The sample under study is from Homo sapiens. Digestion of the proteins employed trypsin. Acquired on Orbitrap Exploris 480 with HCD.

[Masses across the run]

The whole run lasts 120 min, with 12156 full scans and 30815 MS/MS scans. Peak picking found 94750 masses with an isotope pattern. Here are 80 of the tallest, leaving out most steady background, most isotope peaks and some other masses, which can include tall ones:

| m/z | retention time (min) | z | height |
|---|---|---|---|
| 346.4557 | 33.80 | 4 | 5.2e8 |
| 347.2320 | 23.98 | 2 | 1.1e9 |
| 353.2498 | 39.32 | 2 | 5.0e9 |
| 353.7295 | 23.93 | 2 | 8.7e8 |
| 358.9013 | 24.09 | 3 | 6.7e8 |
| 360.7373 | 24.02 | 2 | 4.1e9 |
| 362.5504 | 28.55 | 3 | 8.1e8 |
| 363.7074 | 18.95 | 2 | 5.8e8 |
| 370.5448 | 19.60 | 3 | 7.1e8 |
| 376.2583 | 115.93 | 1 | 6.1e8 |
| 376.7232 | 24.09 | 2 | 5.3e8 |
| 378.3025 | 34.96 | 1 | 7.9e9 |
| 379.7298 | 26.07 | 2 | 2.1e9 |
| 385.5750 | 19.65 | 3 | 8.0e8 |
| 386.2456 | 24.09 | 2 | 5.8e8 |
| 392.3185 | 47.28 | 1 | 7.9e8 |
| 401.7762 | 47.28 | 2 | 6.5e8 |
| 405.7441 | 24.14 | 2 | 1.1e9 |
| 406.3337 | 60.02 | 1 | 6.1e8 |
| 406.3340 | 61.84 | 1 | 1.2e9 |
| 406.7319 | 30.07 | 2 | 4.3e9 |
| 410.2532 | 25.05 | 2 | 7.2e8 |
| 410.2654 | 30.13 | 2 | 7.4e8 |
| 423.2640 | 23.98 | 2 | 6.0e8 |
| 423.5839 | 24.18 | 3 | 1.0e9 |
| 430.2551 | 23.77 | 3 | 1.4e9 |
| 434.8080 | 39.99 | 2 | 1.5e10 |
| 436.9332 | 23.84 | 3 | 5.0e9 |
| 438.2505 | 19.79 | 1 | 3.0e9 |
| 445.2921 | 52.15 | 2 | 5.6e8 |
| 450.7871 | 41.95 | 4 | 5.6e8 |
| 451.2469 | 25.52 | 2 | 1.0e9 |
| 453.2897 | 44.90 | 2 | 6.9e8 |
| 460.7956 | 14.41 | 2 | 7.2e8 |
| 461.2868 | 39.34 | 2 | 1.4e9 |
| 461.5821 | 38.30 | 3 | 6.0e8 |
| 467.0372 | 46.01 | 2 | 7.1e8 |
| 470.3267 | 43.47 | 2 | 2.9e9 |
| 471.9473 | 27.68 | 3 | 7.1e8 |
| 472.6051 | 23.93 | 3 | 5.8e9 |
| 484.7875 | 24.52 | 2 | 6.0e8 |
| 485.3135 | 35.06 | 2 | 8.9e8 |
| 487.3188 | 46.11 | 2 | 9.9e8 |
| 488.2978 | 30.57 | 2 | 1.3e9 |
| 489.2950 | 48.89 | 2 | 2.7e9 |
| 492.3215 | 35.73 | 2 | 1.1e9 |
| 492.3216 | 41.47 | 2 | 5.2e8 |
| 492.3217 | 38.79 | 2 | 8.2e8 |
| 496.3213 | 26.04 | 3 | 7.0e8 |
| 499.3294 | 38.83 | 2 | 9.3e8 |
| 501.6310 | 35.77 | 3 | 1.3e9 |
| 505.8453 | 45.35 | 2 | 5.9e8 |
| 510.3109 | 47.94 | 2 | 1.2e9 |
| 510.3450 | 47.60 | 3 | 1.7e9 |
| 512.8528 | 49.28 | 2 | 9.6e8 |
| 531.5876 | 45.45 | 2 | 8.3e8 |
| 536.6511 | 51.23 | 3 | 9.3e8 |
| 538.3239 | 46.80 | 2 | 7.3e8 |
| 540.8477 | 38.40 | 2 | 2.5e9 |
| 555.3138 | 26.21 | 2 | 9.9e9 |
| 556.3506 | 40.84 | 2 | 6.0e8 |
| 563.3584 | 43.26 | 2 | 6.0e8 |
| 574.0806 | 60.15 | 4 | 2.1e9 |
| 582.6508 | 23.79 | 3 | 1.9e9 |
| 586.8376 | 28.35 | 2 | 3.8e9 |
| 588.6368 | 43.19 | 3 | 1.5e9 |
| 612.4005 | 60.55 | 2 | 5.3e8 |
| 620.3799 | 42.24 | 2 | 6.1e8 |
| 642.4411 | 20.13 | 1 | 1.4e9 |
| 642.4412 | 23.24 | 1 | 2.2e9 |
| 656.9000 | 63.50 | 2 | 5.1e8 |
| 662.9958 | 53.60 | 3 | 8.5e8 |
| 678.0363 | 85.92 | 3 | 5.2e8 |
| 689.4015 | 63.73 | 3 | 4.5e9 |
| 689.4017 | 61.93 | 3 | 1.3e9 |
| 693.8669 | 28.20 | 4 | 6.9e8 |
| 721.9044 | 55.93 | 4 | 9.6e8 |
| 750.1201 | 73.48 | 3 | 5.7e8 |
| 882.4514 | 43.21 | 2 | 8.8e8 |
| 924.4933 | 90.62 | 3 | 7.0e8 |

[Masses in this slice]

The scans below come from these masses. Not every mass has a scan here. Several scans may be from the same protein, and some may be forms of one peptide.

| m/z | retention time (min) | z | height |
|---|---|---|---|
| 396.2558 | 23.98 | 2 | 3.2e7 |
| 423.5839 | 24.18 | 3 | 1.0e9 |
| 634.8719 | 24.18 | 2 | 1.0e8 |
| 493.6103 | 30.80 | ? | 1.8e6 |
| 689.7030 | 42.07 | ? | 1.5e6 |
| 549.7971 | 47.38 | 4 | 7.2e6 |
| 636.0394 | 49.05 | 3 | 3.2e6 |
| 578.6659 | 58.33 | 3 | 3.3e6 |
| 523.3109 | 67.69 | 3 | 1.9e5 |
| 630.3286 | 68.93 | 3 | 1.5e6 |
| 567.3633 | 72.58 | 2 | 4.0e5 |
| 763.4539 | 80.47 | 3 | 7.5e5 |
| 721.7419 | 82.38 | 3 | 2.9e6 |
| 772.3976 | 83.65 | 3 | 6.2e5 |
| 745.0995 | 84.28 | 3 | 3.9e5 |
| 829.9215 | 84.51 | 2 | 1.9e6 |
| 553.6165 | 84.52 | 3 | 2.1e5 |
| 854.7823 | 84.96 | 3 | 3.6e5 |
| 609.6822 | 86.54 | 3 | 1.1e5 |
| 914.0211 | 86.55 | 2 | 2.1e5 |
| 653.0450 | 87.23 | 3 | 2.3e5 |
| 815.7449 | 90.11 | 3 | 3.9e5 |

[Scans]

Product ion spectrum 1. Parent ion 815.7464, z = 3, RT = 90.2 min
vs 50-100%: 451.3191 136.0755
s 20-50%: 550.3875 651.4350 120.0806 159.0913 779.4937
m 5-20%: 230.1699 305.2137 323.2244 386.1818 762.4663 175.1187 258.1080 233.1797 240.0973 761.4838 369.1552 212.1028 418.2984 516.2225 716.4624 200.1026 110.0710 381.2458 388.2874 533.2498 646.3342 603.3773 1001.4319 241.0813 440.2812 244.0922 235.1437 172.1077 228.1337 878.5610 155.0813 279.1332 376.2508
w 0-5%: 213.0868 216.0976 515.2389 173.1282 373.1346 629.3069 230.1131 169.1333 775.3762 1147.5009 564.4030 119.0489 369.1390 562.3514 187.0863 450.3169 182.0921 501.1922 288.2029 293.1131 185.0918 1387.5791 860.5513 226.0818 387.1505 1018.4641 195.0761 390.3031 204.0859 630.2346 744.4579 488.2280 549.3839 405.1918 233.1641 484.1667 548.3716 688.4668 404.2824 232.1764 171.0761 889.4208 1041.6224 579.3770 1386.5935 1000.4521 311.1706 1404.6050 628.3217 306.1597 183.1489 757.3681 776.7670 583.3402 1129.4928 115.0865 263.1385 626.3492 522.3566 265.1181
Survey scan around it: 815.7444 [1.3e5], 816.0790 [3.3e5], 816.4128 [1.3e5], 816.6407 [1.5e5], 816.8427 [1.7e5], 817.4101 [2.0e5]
Best hit: QAWFIENEEQEYVQTVK(tmtpro)
Probability correct: 99%
Other contenders: none close
Source protein: Annexin A1 (ANXA1, P04083)
Identified fragments: 120.0806 (imm F); 136.0755 (imm Y); 159.0913 (imm W); 172.1077 (a2); 182.0921 (b2-H2O); 200.1026 (b2); 212.1028 (internal QT-H2O); 216.0976 (internal EN-CO); 226.0818 (internal EN-H2O); 228.1337 (internal VQ); 230.1131 (internal QT); 235.1437 (internal YV-CO); 240.0973 (internal EQ-H2O); 244.0922 (internal EN); 258.1080 (internal EQ); 263.1385 (internal YV); 265.1181 (internal EY-CO); 293.1131 (internal EY); 305.2137 (intact tag); 369.1390 (internal EEQ-H2O); 369.1552 (b3-NH3); 373.1346 (internal ENE); 381.2458 (y4-H2O++); 386.1818 (b3); 387.1505 (internal EEQ); 405.1918 (internal AWF); 451.3191 (y1); 501.1922 (internal NEEQ); 515.2389 (b4-H2O); 516.2225 (b4-NH3); 533.2498 (b4); 550.3875 (y2); 628.3217 (b5-H2O); 629.3069 (b5-NH3); 646.3342 (b5); 651.4350 (y3); 757.3681 (b6-H2O); 761.4838 (y4-H2O); 762.4663 (y4-NH3); 775.3762 (b6); 779.4937 (y4); 860.5513 (y5-H2O); 878.5610 (y5); 889.4208 (b7); 1000.4521 (b8-H2O); 1001.4319 (b8-NH3); 1018.4641 (b8); 1041.6224 (y6); 1129.4928 (b9-H2O); 1147.5009 (b9); 1386.5935 (b11-H2O); 1387.5791 (b11-NH3); 1404.6050 (b11)

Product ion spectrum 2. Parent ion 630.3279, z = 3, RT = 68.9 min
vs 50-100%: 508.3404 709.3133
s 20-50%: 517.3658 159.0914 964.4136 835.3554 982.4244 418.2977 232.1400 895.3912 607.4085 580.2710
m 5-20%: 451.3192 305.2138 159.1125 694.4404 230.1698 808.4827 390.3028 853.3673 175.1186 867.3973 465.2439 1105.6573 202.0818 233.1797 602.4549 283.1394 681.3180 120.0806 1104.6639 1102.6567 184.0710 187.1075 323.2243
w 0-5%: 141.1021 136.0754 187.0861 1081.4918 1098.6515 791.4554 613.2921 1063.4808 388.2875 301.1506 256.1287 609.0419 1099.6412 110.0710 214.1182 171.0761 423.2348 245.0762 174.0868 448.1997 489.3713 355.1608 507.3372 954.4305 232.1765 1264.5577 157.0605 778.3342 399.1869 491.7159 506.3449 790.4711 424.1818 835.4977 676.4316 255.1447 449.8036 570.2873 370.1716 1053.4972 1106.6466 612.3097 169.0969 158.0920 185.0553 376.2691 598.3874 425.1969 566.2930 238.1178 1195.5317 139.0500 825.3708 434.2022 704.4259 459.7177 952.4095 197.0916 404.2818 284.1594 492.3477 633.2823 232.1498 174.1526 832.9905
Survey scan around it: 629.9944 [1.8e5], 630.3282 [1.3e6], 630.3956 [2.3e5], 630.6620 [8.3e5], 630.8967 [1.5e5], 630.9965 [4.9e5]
Best hit: (tmtpro)-C(cam)DEWSVNSVGK(tmtpro)
Probability correct: 99%
Other contenders: none close
Source protein: Serotransferrin (TF, P02787)
Identified fragments: 159.0914 (imm W); 159.1125 (internal SV-CO); 169.0969 (internal SV-H2O); 174.0868 (internal NS-CO); 184.0710 (internal NS-H2O); 187.1075 (internal SV); 202.0818 (internal NS); 214.1182 (internal VN); 245.0762 (internal DE); 283.1394 (internal SVN-H2O); 301.1506 (internal SVN); 305.2138 (intact tag); 451.3192 (y1); 465.2439 (b1); 508.3404 (y2); 580.2710 (b2); 607.4085 (y3); 676.4316 (y4-H2O); 681.3180 (a3); 694.4404 (y4); 709.3133 (b3); 790.4711 (y5-H2O); 791.4554 (y5-NH3); 808.4827 (y5); 867.3973 (a4); 895.3912 (b4); 954.4305 (a5); 964.4136 (b5-H2O); 982.4244 (b5); 1053.4972 (a6); 1063.4808 (b6-H2O); 1081.4918 (b6); 1195.5317 (b7); 1264.5577 (b8-H2O)

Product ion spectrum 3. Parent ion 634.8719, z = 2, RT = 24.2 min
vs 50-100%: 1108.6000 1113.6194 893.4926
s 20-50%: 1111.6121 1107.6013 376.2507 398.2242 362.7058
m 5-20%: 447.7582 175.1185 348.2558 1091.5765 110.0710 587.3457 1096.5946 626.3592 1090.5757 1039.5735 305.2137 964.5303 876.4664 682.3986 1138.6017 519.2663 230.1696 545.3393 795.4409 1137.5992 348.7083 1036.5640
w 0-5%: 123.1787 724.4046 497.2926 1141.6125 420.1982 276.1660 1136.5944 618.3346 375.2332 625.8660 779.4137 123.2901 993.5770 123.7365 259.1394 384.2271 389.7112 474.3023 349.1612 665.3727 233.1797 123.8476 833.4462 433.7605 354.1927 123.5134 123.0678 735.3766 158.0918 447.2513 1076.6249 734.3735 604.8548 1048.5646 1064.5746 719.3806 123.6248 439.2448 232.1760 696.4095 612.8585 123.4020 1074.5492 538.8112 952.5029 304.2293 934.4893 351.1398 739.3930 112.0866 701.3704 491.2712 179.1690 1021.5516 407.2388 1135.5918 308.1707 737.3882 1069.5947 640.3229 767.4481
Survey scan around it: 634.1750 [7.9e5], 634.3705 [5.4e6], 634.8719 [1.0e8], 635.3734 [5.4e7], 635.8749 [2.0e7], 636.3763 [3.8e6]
Best hit: (tmtpro)-APNHAVVTR
Probability correct: 99%
Other contenders: none close
Source protein: Serotransferrin (TF, P02787)
Identified fragments: 110.0710 (imm H); 112.0866 (imm R-NH3); 158.0918 (y1-NH3); 175.1185 (y1); 259.1394 (y2-NH3); 276.1660 (y2); 305.2137 (intact tag); 308.1707 (internal HAV); 348.2558 (a1); 349.1612 (internal PNH); 354.1927 (b4-NH3++); 362.7058 (b4++); 375.2332 (y3); 376.2507 (b1); 389.7112 (b5-NH3++); 398.2242 (b5++); 407.2388 (internal HAVV); 420.1982 (internal PNHA); 439.2448 (b6-NH3++); 447.2513 (y8++); 447.7582 (b6++); 474.3023 (y4); 497.2926 (b7++); 519.2663 (internal PNHAV); 538.8112 (b8-H2O++); 545.3393 (y5); 587.3457 (b3); 618.3346 (internal PNHAVV); 625.8660 (p-H2O++); 626.3592 (p-NH3++); 665.3727 (y6-NH3); 682.3986 (y6); 696.4095 (a4); 724.4046 (b4); 767.4481 (a5); 779.4137 (y7-NH3); 795.4409 (b5); 876.4664 (y8-NH3); 893.4926 (y8); 993.5770 (b7)

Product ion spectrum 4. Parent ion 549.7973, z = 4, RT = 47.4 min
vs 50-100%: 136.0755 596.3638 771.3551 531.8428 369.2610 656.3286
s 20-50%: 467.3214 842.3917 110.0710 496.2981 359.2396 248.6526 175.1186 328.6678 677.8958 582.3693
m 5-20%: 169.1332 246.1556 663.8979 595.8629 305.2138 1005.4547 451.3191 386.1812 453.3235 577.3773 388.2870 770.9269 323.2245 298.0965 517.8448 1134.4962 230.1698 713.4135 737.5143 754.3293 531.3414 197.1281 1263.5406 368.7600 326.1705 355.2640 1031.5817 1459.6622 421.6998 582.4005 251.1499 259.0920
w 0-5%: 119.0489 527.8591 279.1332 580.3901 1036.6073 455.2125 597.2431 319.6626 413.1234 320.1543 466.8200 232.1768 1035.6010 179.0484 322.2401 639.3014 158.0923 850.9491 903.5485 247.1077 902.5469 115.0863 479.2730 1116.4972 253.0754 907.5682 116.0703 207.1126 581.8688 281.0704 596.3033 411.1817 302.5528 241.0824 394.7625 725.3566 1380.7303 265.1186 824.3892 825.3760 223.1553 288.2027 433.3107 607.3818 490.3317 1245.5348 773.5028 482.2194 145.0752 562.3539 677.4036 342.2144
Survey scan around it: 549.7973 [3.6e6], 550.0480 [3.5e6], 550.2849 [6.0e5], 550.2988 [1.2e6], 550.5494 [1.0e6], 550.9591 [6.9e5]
Best hit: (tmtpro)-K(tmtpro)PVEEYAN(deam)C(cam)HLAR
Probability correct: 99%
Other contenders: none close
Source protein: Serotransferrin (TF, P02787)
Identified fragments: 110.0710 (imm H); 136.0755 (imm Y); 158.0923 (y1-NH3); 169.1332 (internal PV-CO); 175.1186 (y1); 197.1281 (internal PV); 223.1553 (internal HL-CO); 241.0824 (internal EE-H2O); 246.1556 (y2); 248.6526 (y4++); 251.1499 (internal HL); 259.0920 (internal EE); 298.0965 (internal C(cam)H); 305.2138 (intact tag); 320.1543 (y5-NH3++); 326.1705 (internal PVE); 328.6678 (y5++); 342.2144 (y3-NH3); 359.2396 (y3); 369.2610 (b1++); 386.1812 (y6++); 411.1817 (internal C(cam)HL); 413.1234 (internal N(deam)C(cam)H); 421.6998 (y7++); 455.2125 (internal PVEE); 467.3214 (b3++); 479.2730 (y4-NH3); 482.2194 (internal C(cam)HLA); 496.2981 (y4); 531.8428 (b4++); 596.3638 (b5++); 639.3014 (y5-NH3); 656.3286 (y5); 677.8958 (b6++); 713.4135 (b7++); 737.5143 (b1); 754.3293 (y6-NH3); 770.9269 (b8++); 771.3551 (y6); 842.3917 (y7); 850.9491 (b9++); 1005.4547 (y8); 1116.4972 (y9-H2O); 1134.4962 (y9); 1245.5348 (y10-H2O); 1263.5406 (y10); 1459.6622 (y12)

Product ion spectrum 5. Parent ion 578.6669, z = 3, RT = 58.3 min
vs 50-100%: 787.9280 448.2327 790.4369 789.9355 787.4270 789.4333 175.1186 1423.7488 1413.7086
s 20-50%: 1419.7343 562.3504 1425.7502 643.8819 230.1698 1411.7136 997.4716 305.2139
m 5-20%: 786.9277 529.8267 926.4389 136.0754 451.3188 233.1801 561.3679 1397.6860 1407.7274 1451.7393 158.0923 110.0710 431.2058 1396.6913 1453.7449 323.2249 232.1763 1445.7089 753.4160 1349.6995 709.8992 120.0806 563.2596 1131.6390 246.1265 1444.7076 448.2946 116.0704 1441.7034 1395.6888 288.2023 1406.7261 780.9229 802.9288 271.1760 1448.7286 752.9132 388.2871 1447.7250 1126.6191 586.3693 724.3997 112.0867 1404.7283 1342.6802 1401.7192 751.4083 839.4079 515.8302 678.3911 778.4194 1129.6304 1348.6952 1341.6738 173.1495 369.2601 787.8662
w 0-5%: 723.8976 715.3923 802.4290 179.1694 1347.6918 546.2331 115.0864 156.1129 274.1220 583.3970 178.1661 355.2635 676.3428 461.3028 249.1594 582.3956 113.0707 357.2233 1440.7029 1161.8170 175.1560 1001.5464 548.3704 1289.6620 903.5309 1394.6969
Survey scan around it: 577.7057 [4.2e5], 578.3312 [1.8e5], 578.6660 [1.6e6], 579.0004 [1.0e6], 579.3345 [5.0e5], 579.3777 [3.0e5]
Best hit: (tmtpro)-K(tmtpro)ASYLDC(cam)IR
Probability correct: 99%
Other contenders: none close
Source protein: Serotransferrin (TF, P02787)
Identified fragments: 112.0867 (imm R-NH3); 136.0754 (imm Y); 158.0923 (y1-NH3); 175.1186 (y1); 271.1760 (y2-NH3); 288.2023 (y2); 305.2139 (intact tag); 369.2601 (b1++); 431.2058 (y3-NH3); 448.2327 (y3); 448.2946 (b3++); 529.8267 (b4++); 546.2331 (y4-NH3); 563.2596 (y4); 586.3693 (b5++); 643.8819 (b6++); 676.3428 (y5); 723.8976 (b7++); 724.3997 (b7++ M+1); 839.4079 (y6); 926.4389 (y7); 997.4716 (y8)

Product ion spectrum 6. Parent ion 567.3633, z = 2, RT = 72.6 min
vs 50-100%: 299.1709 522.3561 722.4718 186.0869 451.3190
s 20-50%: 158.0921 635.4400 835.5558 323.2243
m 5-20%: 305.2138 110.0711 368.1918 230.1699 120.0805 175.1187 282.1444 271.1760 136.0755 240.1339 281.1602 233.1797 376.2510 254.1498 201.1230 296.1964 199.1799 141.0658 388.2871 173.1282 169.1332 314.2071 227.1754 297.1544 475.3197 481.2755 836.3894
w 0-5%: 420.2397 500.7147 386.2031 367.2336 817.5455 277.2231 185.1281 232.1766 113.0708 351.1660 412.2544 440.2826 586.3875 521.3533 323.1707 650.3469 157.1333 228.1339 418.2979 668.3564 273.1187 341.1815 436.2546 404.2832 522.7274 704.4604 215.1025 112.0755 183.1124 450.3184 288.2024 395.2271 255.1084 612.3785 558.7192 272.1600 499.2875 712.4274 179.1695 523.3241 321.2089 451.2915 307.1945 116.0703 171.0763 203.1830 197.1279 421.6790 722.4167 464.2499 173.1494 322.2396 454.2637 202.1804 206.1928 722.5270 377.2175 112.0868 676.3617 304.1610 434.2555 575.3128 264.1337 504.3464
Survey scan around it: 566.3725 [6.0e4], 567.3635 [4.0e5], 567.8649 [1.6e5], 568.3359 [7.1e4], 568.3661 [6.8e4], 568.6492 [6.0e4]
Best hit: NALLSLAK(tmtpro)
Probability correct: 99%
Other contenders: none close
Source protein: Annexin A1 (ANXA1, P04083)
Identified fragments: 157.1333 (internal AL-CO); 158.0921 (a2); 173.1282 (internal LS-CO); 183.1124 (internal LS-H2O); 185.1281 (internal AL); 186.0869 (b2); 199.1799 (internal LL-CO); 201.1230 (internal LS); 227.1754 (internal LL); 254.1498 (internal SLA-H2O); 271.1760 (a3); 272.1600 (internal SLA); 281.1602 (b3-H2O); 282.1444 (b3-NH3); 296.1964 (internal LLS-H2O); 299.1709 (b3); 305.2138 (intact tag); 314.2071 (internal LLS); 395.2271 (b4-NH3); 412.2544 (b4); 451.3190 (y1); 481.2755 (b5-H2O); 499.2875 (b5); 504.3464 (y2-H2O); 522.3561 (y2); 635.4400 (y3); 704.4604 (y4-H2O); 722.4718 (y4); 817.5455 (y5-H2O); 835.5558 (y5)

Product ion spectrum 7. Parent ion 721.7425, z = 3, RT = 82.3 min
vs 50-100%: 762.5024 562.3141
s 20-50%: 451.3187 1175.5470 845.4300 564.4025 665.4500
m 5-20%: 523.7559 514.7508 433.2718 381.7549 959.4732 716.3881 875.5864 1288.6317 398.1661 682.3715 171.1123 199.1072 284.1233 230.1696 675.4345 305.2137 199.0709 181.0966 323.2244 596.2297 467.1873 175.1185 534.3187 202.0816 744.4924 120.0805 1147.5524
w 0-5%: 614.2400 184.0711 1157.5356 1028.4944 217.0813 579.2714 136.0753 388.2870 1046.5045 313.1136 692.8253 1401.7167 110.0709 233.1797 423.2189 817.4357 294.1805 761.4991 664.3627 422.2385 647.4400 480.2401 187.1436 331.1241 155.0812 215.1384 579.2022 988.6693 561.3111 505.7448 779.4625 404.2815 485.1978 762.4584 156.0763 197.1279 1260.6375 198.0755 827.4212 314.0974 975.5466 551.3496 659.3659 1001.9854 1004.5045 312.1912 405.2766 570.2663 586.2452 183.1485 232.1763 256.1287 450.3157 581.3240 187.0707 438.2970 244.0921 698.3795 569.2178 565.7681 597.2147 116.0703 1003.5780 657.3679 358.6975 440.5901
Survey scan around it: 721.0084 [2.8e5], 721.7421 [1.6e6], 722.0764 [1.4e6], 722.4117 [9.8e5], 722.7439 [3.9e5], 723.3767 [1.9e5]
Best hit: (tmtpro)-QEPGENSEILPTLK(tmtpro)
Probability correct: 99%
Other contenders: none close
Source protein: Glutathione peroxidase 3 (GPX3, P22352)
Identified fragments: 155.0812 (internal PG); 171.1123 (internal PT-CO); 181.0966 (internal PT-H2O); 184.0711 (internal NS-H2O); 187.0707 (internal GE); 187.1436 (internal TL-CO); 197.1279 (internal TL-H2O); 199.0709 (internal SE-H2O); 199.1072 (internal PT); 202.0816 (internal NS); 215.1384 (internal TL); 217.0813 (internal SE); 244.0921 (internal EN); 284.1233 (internal EPG); 294.1805 (internal LPT-H2O); 305.2137 (intact tag); 312.1912 (internal LPT); 313.1136 (internal ENS-H2O); 331.1241 (internal ENS); 381.7549 (y4++); 398.1661 (internal PGEN); 405.2766 (a1); 433.2718 (b1); 438.2970 (y5++); 451.3187 (y1); 485.1978 (internal PGENS); 534.3187 (a2); 562.3141 (b2); 564.4025 (y2); 614.2400 (internal PGENSE); 647.4400 (y3-H2O); 659.3659 (b3); 665.4500 (y3); 698.3795 (b4-H2O); 716.3881 (b4); 744.4924 (y4-H2O); 762.5024 (y4); 817.4357 (a5); 827.4212 (b5-H2O); 845.4300 (b5); 875.5864 (y5); 959.4732 (b6); 988.6693 (y6); 1028.4944 (b7-H2O); 1046.5045 (b7); 1147.5524 (a8); 1157.5356 (b8-H2O); 1175.5470 (b8); 1260.6375 (a9); 1288.6317 (b9); 1401.7167 (b10)

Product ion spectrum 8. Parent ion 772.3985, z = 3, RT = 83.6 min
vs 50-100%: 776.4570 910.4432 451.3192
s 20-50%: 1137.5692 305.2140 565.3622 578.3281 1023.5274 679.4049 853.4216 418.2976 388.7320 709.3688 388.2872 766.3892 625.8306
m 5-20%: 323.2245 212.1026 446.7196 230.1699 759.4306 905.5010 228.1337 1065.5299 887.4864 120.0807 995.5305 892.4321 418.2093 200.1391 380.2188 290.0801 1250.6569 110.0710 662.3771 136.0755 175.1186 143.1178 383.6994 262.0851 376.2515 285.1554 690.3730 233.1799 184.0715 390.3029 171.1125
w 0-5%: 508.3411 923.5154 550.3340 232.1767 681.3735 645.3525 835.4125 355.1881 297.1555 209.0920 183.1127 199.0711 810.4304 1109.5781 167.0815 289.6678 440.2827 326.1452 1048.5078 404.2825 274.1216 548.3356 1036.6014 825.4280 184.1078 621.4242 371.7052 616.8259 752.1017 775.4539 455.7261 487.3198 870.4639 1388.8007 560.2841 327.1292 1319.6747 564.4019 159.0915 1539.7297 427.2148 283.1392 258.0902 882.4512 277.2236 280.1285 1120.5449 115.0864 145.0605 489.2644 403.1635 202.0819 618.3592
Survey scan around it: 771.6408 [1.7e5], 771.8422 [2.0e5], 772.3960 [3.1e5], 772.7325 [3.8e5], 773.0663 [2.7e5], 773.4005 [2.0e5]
Best hit: (tmtpro)-LC(cam)MGSGLNLC(cam)EPNNK(tmtpro)
Probability correct: 99%
Other contenders: none close
Source protein: Serotransferrin (TF, P02787)
Identified fragments: 143.1178 (internal GL-CO); 145.0605 (internal GS); 171.1125 (internal GL); 184.0715 (internal GSG-H2O); 184.1078 (internal PN-CO); 200.1391 (internal LN-CO); 202.0819 (internal GSG); 212.1026 (internal PN); 228.1337 (internal LN); 262.0851 (internal C(cam)E-CO); 274.1216 (internal LC(cam)); 285.1554 (internal GLN); 290.0801 (internal C(cam)E); 305.2140 (intact tag); 326.1452 (internal PNN); 380.2188 (y4-NH3++); 388.7320 (y4++); 390.3029 (a1); 403.1635 (internal LC(cam)E); 418.2976 (b1); 451.3192 (y1); 548.3356 (y2-NH3); 550.3340 (a2); 565.3622 (y2); 578.3281 (b2); 662.3771 (y3-NH3); 679.4049 (y3); 681.3735 (a3); 709.3688 (b3); 759.4306 (y4-NH3); 766.3892 (b4); 776.4570 (y4); 825.4280 (a5); 835.4125 (b5-H2O); 853.4216 (b5); 882.4512 (a6); 887.4864 (y5-H2O); 892.4321 (b6-H2O); 905.5010 (y5); 910.4432 (b6); 995.5305 (a7); 1023.5274 (b7); 1048.5078 (y6-NH3); 1065.5299 (y6); 1109.5781 (a8); 1120.5449 (b8-NH3); 1137.5692 (b8); 1250.6569 (b9); 1539.7297 (b11)

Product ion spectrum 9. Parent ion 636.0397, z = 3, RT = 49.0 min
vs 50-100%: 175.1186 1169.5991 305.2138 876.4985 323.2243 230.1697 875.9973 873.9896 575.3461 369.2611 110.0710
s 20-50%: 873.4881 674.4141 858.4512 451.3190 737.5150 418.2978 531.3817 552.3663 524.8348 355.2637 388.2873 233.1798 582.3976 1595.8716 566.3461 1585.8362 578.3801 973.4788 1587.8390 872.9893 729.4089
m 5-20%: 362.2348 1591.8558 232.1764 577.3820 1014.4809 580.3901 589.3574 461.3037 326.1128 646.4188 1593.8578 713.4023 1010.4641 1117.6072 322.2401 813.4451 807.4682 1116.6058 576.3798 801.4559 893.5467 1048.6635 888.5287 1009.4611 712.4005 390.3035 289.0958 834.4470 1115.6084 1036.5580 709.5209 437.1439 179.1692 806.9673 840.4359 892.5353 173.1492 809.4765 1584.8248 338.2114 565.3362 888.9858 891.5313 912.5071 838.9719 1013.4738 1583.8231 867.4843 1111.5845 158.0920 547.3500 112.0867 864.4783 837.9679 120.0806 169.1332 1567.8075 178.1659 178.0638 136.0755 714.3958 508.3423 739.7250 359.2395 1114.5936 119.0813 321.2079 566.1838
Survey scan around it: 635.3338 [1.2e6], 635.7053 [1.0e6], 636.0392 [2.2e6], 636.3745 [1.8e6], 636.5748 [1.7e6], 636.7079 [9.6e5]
Best hit: (tmtpro)-K(tmtpro)PVDEYK(tmtpro)D
Probability correct: 99%
Other contenders: none close
Source protein: Serotransferrin (TF, P02787)
Identified fragments: 136.0755 (imm Y); 305.2138 (intact tag); 369.2611 (b1++); 524.8348 (b4++); 566.3461 (y2); 589.3574 (b5++); 709.5209 (a1); 729.4089 (y3); 737.5150 (b1); 840.4359 (y4-H2O); 858.4512 (y4); 973.4788 (y5); 1048.6635 (b4); 1169.5991 (y7)

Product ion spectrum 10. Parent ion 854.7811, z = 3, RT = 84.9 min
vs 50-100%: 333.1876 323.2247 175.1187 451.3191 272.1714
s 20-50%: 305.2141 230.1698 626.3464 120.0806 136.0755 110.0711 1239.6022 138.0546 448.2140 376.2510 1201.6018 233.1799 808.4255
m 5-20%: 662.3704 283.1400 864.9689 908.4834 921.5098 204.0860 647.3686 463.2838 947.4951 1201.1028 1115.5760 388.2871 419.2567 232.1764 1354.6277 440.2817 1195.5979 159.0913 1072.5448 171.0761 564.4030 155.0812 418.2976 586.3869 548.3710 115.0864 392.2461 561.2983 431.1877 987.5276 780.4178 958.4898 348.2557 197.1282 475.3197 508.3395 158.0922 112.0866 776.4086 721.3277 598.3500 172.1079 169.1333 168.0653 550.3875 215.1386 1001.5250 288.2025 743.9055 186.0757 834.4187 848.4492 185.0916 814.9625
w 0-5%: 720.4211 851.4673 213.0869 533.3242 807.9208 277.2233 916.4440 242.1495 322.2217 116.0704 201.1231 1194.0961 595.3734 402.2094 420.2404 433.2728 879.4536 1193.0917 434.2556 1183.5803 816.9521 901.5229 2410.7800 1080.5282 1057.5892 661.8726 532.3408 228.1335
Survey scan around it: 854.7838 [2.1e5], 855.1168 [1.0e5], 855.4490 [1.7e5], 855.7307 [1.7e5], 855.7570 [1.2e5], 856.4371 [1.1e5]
Best hit: (tmtpro)-NLN(deam)EK(tmtpro)DYELLC(cam)LDGTR
Probability correct: 60%
Other contenders: (tmtpro)-N(deam)LNEK(tmtpro)DYELLC(cam)LDGTR (35%)
These differ only in where the modification sits.
Source protein: Serotransferrin (TF, P02787)
Identified fragments (first sequence): 112.0866 (imm R-NH3); 136.0755 (imm Y); 158.0922 (y1-NH3); 175.1187 (y1); 305.2141 (intact tag); 333.1876 (y3); 419.2567 (b1); 431.1877 (y4-NH3); 448.2140 (y4); 532.3408 (b2); 561.2983 (y5); 647.3686 (b3); 662.3704 (b6++); 721.3277 (y6); 743.9055 (b7++); 776.4086 (b4); 808.4255 (b8++); 834.4187 (y7); 864.9689 (b9++); 921.5098 (b10++); 947.4951 (y8); 958.4898 (y13++); 1001.5250 (b11++); 1072.5448 (y15++); 1115.5760 (b13++); 1239.6022 (y10); 1354.6277 (y11)

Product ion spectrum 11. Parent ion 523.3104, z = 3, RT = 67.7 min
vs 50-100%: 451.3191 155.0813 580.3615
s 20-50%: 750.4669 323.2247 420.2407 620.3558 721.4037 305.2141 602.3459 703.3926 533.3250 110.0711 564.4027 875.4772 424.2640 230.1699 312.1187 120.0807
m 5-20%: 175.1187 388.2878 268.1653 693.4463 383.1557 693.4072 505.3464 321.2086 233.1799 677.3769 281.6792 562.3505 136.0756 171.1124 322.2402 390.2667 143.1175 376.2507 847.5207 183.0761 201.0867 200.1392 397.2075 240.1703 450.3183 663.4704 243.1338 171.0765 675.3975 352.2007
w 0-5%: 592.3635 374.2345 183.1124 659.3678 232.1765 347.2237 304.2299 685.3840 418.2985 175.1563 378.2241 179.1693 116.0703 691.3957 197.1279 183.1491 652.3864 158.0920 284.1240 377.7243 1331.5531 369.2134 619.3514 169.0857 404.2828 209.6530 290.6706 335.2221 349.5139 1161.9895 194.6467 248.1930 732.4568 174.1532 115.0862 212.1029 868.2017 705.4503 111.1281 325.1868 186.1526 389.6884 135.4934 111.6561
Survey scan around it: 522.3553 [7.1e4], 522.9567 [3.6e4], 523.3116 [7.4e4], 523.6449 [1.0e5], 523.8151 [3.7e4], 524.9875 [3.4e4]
Best hit: (tmtpro)-DLSTPGLEK(tmtpro)
Probability correct: 99%
Other contenders: none close
Source protein: Microtubule-associated protein 1B (MAP1B, P46821)
Identified fragments: 143.1175 (internal GL-CO); 155.0813 (internal PG); 171.1124 (internal GL); 243.1338 (internal LE); 268.1653 (internal PGL); 281.6792 (y2-H2O++); 305.2141 (intact tag); 347.2237 (y3++); 369.2134 (internal TPGL); 397.2075 (internal PGLE); 420.2407 (b1); 424.2640 (y5++); 451.3191 (y1); 533.3250 (b2); 562.3505 (y2-H2O); 580.3615 (y2); 592.3635 (a3); 602.3459 (b3-H2O); 620.3558 (b3); 693.4072 (a4); 693.4463 (y3); 703.3926 (b4-H2O); 721.4037 (b4); 732.4568 (y4-H2O); 750.4669 (y4); 847.5207 (y5); 875.4772 (b6)

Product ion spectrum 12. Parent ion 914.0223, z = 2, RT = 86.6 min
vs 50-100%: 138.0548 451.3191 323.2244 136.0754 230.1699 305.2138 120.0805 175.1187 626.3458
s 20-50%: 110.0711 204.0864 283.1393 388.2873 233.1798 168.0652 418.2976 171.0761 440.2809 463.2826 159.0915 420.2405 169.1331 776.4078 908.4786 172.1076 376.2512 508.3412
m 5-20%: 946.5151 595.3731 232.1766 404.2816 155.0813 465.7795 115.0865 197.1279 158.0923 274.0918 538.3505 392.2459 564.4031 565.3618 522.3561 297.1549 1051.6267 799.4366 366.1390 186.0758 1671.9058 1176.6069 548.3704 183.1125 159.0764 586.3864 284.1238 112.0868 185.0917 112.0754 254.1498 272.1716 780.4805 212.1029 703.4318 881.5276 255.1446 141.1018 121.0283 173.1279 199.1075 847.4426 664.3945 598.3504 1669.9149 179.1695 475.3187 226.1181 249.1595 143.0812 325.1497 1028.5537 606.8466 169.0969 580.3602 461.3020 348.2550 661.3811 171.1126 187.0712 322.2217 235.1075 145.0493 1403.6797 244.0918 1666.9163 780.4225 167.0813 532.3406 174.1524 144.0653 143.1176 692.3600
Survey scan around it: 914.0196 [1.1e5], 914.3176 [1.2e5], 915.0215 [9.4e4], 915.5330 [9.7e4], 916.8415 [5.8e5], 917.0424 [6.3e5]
Best hit: (tmtpro)-DLQDAVTELSK(tmtpro)
Probability correct: 90%
Other contenders: none close
Source protein: FYVE and coiled-coil domain-containing protein 1 (FYCO1, Q9BQS8)
Identified fragments: 305.2138 (intact tag); 392.2459 (a1); 420.2405 (b1); 451.3191 (y1); 538.3505 (y2); 661.3811 (b3); 776.4078 (b4); 780.4805 (y4); 847.4426 (b5); 881.5276 (y5); 946.5151 (b6); 1051.6267 (y7); 1176.6069 (b8)

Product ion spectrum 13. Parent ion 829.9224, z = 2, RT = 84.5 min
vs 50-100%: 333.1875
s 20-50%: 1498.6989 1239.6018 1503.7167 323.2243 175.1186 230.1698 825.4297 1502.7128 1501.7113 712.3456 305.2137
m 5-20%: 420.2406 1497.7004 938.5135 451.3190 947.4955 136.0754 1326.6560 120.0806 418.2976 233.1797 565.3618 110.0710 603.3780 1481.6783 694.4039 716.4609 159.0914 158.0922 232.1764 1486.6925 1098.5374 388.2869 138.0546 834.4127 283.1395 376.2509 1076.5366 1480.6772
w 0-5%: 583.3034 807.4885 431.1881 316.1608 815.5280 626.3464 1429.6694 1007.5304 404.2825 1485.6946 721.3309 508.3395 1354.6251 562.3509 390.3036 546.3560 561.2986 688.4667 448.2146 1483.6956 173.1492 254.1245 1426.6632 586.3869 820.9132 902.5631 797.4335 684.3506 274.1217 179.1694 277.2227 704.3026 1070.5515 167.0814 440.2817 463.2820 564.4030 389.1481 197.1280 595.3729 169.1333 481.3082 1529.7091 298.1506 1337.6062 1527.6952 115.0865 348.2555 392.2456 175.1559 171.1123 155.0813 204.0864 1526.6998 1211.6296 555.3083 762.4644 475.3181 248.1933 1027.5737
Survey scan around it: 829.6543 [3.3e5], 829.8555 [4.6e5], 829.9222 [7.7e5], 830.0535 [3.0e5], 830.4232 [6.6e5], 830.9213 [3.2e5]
Best hit: (tmtpro)-DYELLC(cam)LDGTR
Probability correct: 99%
Other contenders: none close
Source protein: Serotransferrin (TF, P02787)
Identified fragments: 136.0754 (imm Y); 158.0922 (y1-NH3); 175.1186 (y1); 274.1217 (internal LC(cam)); 305.2137 (intact tag); 316.1608 (y3-NH3); 333.1875 (y3); 389.1481 (internal C(cam)LD); 392.2456 (a1); 420.2406 (b1); 431.1881 (y4-NH3); 448.2146 (y4); 555.3083 (a2); 561.2986 (y5); 583.3034 (b2); 684.3506 (a3); 704.3026 (y6-NH3); 712.3456 (b3); 721.3309 (y6); 797.4335 (a4); 820.9132 (p-H2O++); 825.4297 (b4); 834.4127 (y7); 938.5135 (b5); 947.4955 (y8); 1070.5515 (a6); 1076.5366 (y9); 1098.5374 (b6); 1211.6296 (b7); 1239.6018 (y10); 1326.6560 (b8)

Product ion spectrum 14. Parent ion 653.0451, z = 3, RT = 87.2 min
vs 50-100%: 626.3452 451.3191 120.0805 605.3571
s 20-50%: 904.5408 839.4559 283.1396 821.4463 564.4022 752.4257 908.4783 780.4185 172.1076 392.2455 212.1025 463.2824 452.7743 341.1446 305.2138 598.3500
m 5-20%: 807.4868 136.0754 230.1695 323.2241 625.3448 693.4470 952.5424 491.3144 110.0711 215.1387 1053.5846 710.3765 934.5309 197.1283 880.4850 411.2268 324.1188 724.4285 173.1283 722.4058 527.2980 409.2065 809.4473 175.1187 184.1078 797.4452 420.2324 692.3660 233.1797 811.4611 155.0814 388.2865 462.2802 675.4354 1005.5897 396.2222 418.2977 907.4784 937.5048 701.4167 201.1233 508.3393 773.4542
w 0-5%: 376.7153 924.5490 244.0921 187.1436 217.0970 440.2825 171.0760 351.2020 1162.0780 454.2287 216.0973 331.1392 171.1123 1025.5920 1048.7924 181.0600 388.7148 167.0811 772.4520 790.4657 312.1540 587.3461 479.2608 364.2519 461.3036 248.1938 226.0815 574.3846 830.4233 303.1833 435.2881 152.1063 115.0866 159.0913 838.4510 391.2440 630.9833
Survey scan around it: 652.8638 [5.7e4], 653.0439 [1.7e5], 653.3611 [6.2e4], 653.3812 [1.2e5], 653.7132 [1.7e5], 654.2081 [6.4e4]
Best hit: (tmtpro)-SVNFSLTPNEIK(tmtpro)
Probability correct: 99%
Other contenders: none close
Source protein: Microtubule-associated protein 1B (MAP1B, P46821)
Identified fragments: 120.0805 (imm F); 173.1283 (internal SL-CO); 184.1078 (internal PN-CO); 187.1436 (internal LT-CO); 197.1283 (internal LT-H2O); 201.1233 (internal SL); 212.1025 (internal PN); 215.1387 (internal LT); 216.0973 (internal NE-CO); 226.0815 (internal NE-H2O); 244.0921 (internal NE); 305.2138 (intact tag); 341.1446 (internal PNE); 364.2519 (a1); 392.2455 (b1); 451.3191 (y1); 452.7743 (y5++); 454.2287 (internal PNEI); 491.3144 (b2); 564.4022 (y2); 587.3461 (b3-H2O); 605.3571 (b3); 675.4354 (y3-H2O); 693.4470 (y3); 724.4285 (a4); 752.4257 (b4); 790.4657 (y4-NH3); 807.4868 (y4); 811.4611 (a5); 821.4463 (b5-H2O); 839.4559 (b5); 904.5408 (y5); 924.5490 (a6); 934.5309 (b6-H2O); 952.5424 (b6); 1005.5897 (y6); 1025.5920 (a7); 1053.5846 (b7)

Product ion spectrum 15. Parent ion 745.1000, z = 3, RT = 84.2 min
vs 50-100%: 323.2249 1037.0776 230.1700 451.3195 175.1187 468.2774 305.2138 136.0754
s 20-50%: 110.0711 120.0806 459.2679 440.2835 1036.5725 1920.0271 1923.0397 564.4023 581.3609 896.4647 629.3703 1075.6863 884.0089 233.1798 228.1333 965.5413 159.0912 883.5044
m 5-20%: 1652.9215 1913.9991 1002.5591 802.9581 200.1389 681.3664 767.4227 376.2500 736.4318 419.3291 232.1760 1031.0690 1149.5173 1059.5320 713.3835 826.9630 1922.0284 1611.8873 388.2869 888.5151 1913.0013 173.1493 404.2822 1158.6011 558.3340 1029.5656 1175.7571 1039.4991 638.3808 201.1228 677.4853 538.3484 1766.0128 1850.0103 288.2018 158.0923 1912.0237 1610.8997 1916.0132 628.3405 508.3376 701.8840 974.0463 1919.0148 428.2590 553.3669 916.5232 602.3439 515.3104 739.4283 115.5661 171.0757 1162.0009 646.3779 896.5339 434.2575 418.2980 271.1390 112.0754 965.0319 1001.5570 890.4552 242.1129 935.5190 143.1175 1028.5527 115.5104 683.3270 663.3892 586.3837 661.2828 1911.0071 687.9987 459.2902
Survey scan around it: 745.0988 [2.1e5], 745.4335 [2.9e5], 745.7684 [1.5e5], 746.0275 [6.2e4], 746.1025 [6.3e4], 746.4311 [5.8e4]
Best hit: unknown

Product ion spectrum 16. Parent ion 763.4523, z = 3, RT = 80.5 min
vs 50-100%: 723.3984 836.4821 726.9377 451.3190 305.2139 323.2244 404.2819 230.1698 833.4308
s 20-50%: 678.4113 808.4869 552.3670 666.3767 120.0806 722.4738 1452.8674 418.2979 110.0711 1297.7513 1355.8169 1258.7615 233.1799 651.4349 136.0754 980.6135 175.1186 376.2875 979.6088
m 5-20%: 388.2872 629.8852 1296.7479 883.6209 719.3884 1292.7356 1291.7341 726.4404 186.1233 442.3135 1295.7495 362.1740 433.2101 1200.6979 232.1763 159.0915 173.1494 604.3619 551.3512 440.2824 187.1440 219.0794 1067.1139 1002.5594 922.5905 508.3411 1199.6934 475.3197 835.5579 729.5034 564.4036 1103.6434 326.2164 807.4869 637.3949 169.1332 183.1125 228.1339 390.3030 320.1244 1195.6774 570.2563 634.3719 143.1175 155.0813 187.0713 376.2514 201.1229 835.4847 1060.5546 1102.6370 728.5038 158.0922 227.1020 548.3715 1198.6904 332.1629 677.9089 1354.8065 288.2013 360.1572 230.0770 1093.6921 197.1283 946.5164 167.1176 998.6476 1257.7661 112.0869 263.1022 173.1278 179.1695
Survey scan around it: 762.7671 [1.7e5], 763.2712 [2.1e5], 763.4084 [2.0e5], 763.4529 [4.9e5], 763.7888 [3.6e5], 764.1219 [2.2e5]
Best hit: (tmtpro)-VFDGIPPPYDK(tmtpro)K(tmtpro)
Probability correct: 99%
Other contenders: none close
Source protein: Large ribosomal subunit protein uL13 (RPL13A, P40429) (or a close relative)
Identified fragments: 120.0806 (imm F); 136.0754 (imm Y); 263.1022 (internal FD); 305.2139 (intact tag); 320.1244 (internal FDG); 376.2875 (a1); 404.2819 (b1); 433.2101 (internal FDGI); 442.3135 (y2++); 451.3190 (y1); 551.3512 (b2); 570.2563 (internal PPPYD); 629.8852 (y5++); 666.3767 (b3); 678.4113 (y6++); 723.3984 (b4); 726.9377 (y7++); 808.4869 (a5); 836.4821 (b5); 883.6209 (y2); 998.6476 (y3); 1002.5594 (internal PPPYDK(tmtpro)); 1258.7615 (y5); 1355.8169 (y6); 1452.8674 (y7)

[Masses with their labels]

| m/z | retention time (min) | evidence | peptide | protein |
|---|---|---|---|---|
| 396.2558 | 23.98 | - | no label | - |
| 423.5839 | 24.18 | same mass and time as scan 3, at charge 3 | (tmtpro)-APNHAVVTR | TF |
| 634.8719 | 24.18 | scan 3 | (tmtpro)-APNHAVVTR | TF |
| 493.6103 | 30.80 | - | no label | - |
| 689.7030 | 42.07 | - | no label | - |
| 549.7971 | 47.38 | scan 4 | (tmtpro)-K(tmtpro)PVEEYAN(deam)C(cam)HLAR | TF |
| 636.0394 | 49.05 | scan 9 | (tmtpro)-K(tmtpro)PVDEYK(tmtpro)D | TF |
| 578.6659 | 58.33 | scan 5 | (tmtpro)-K(tmtpro)ASYLDC(cam)IR | TF |
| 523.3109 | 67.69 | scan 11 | (tmtpro)-DLSTPGLEK(tmtpro) | MAP1B |
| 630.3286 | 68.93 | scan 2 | (tmtpro)-C(cam)DEWSVNSVGK(tmtpro) | TF |
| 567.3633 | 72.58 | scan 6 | NALLSLAK(tmtpro) | ANXA1 |
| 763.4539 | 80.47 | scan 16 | (tmtpro)-VFDGIPPPYDK(tmtpro)K(tmtpro) | RPL13A (or a close relative) |
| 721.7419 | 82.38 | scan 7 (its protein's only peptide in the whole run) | (tmtpro)-QEPGENSEILPTLK(tmtpro) | GPX3 (rests on one peptide) |
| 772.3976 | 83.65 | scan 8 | (tmtpro)-LC(cam)MGSGLNLC(cam)EPNNK(tmtpro) | TF |
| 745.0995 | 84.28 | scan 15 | no label | - |
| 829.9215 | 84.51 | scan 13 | (tmtpro)-DYELLC(cam)LDGTR | TF |
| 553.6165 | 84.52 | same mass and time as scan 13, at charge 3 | (tmtpro)-DYELLC(cam)LDGTR | TF |
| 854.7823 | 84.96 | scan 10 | (tmtpro)-NLN(deam)EK(tmtpro)DYELLC(cam)LDGTR (site uncertain) | TF |
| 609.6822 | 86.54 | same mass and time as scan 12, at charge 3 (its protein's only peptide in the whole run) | (tmtpro)-DLQDAVTELSK(tmtpro) | FYCO1 (rests on one peptide) |
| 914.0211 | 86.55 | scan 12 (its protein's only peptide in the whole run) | (tmtpro)-DLQDAVTELSK(tmtpro) | FYCO1 (rests on one peptide) |
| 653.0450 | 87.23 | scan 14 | (tmtpro)-SVNFSLTPNEIK(tmtpro) | MAP1B |
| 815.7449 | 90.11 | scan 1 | QAWFIENEEQEYVQTVK(tmtpro) | ANXA1 |

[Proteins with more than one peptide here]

- Scans 1 and 6: 2 peptides of Annexin A1 (ANXA1, P04083). These scans cover residues 10-26 and 178-185 of its 346 residues.
- Scans 2, 3, 4, 5, 8, 9, 10 and 13: 8 peptides of Serotransferrin (TF, P02787). These scans cover residues 61-69, 252-259, 374-384, 516-530 and 572-609 of its 698 residues.
- Scans 11 and 14: 2 peptides of Microtubule-associated protein 1B (MAP1B, P46821). These scans cover residues 1276-1287 and 1850-1858 of its 2468 residues.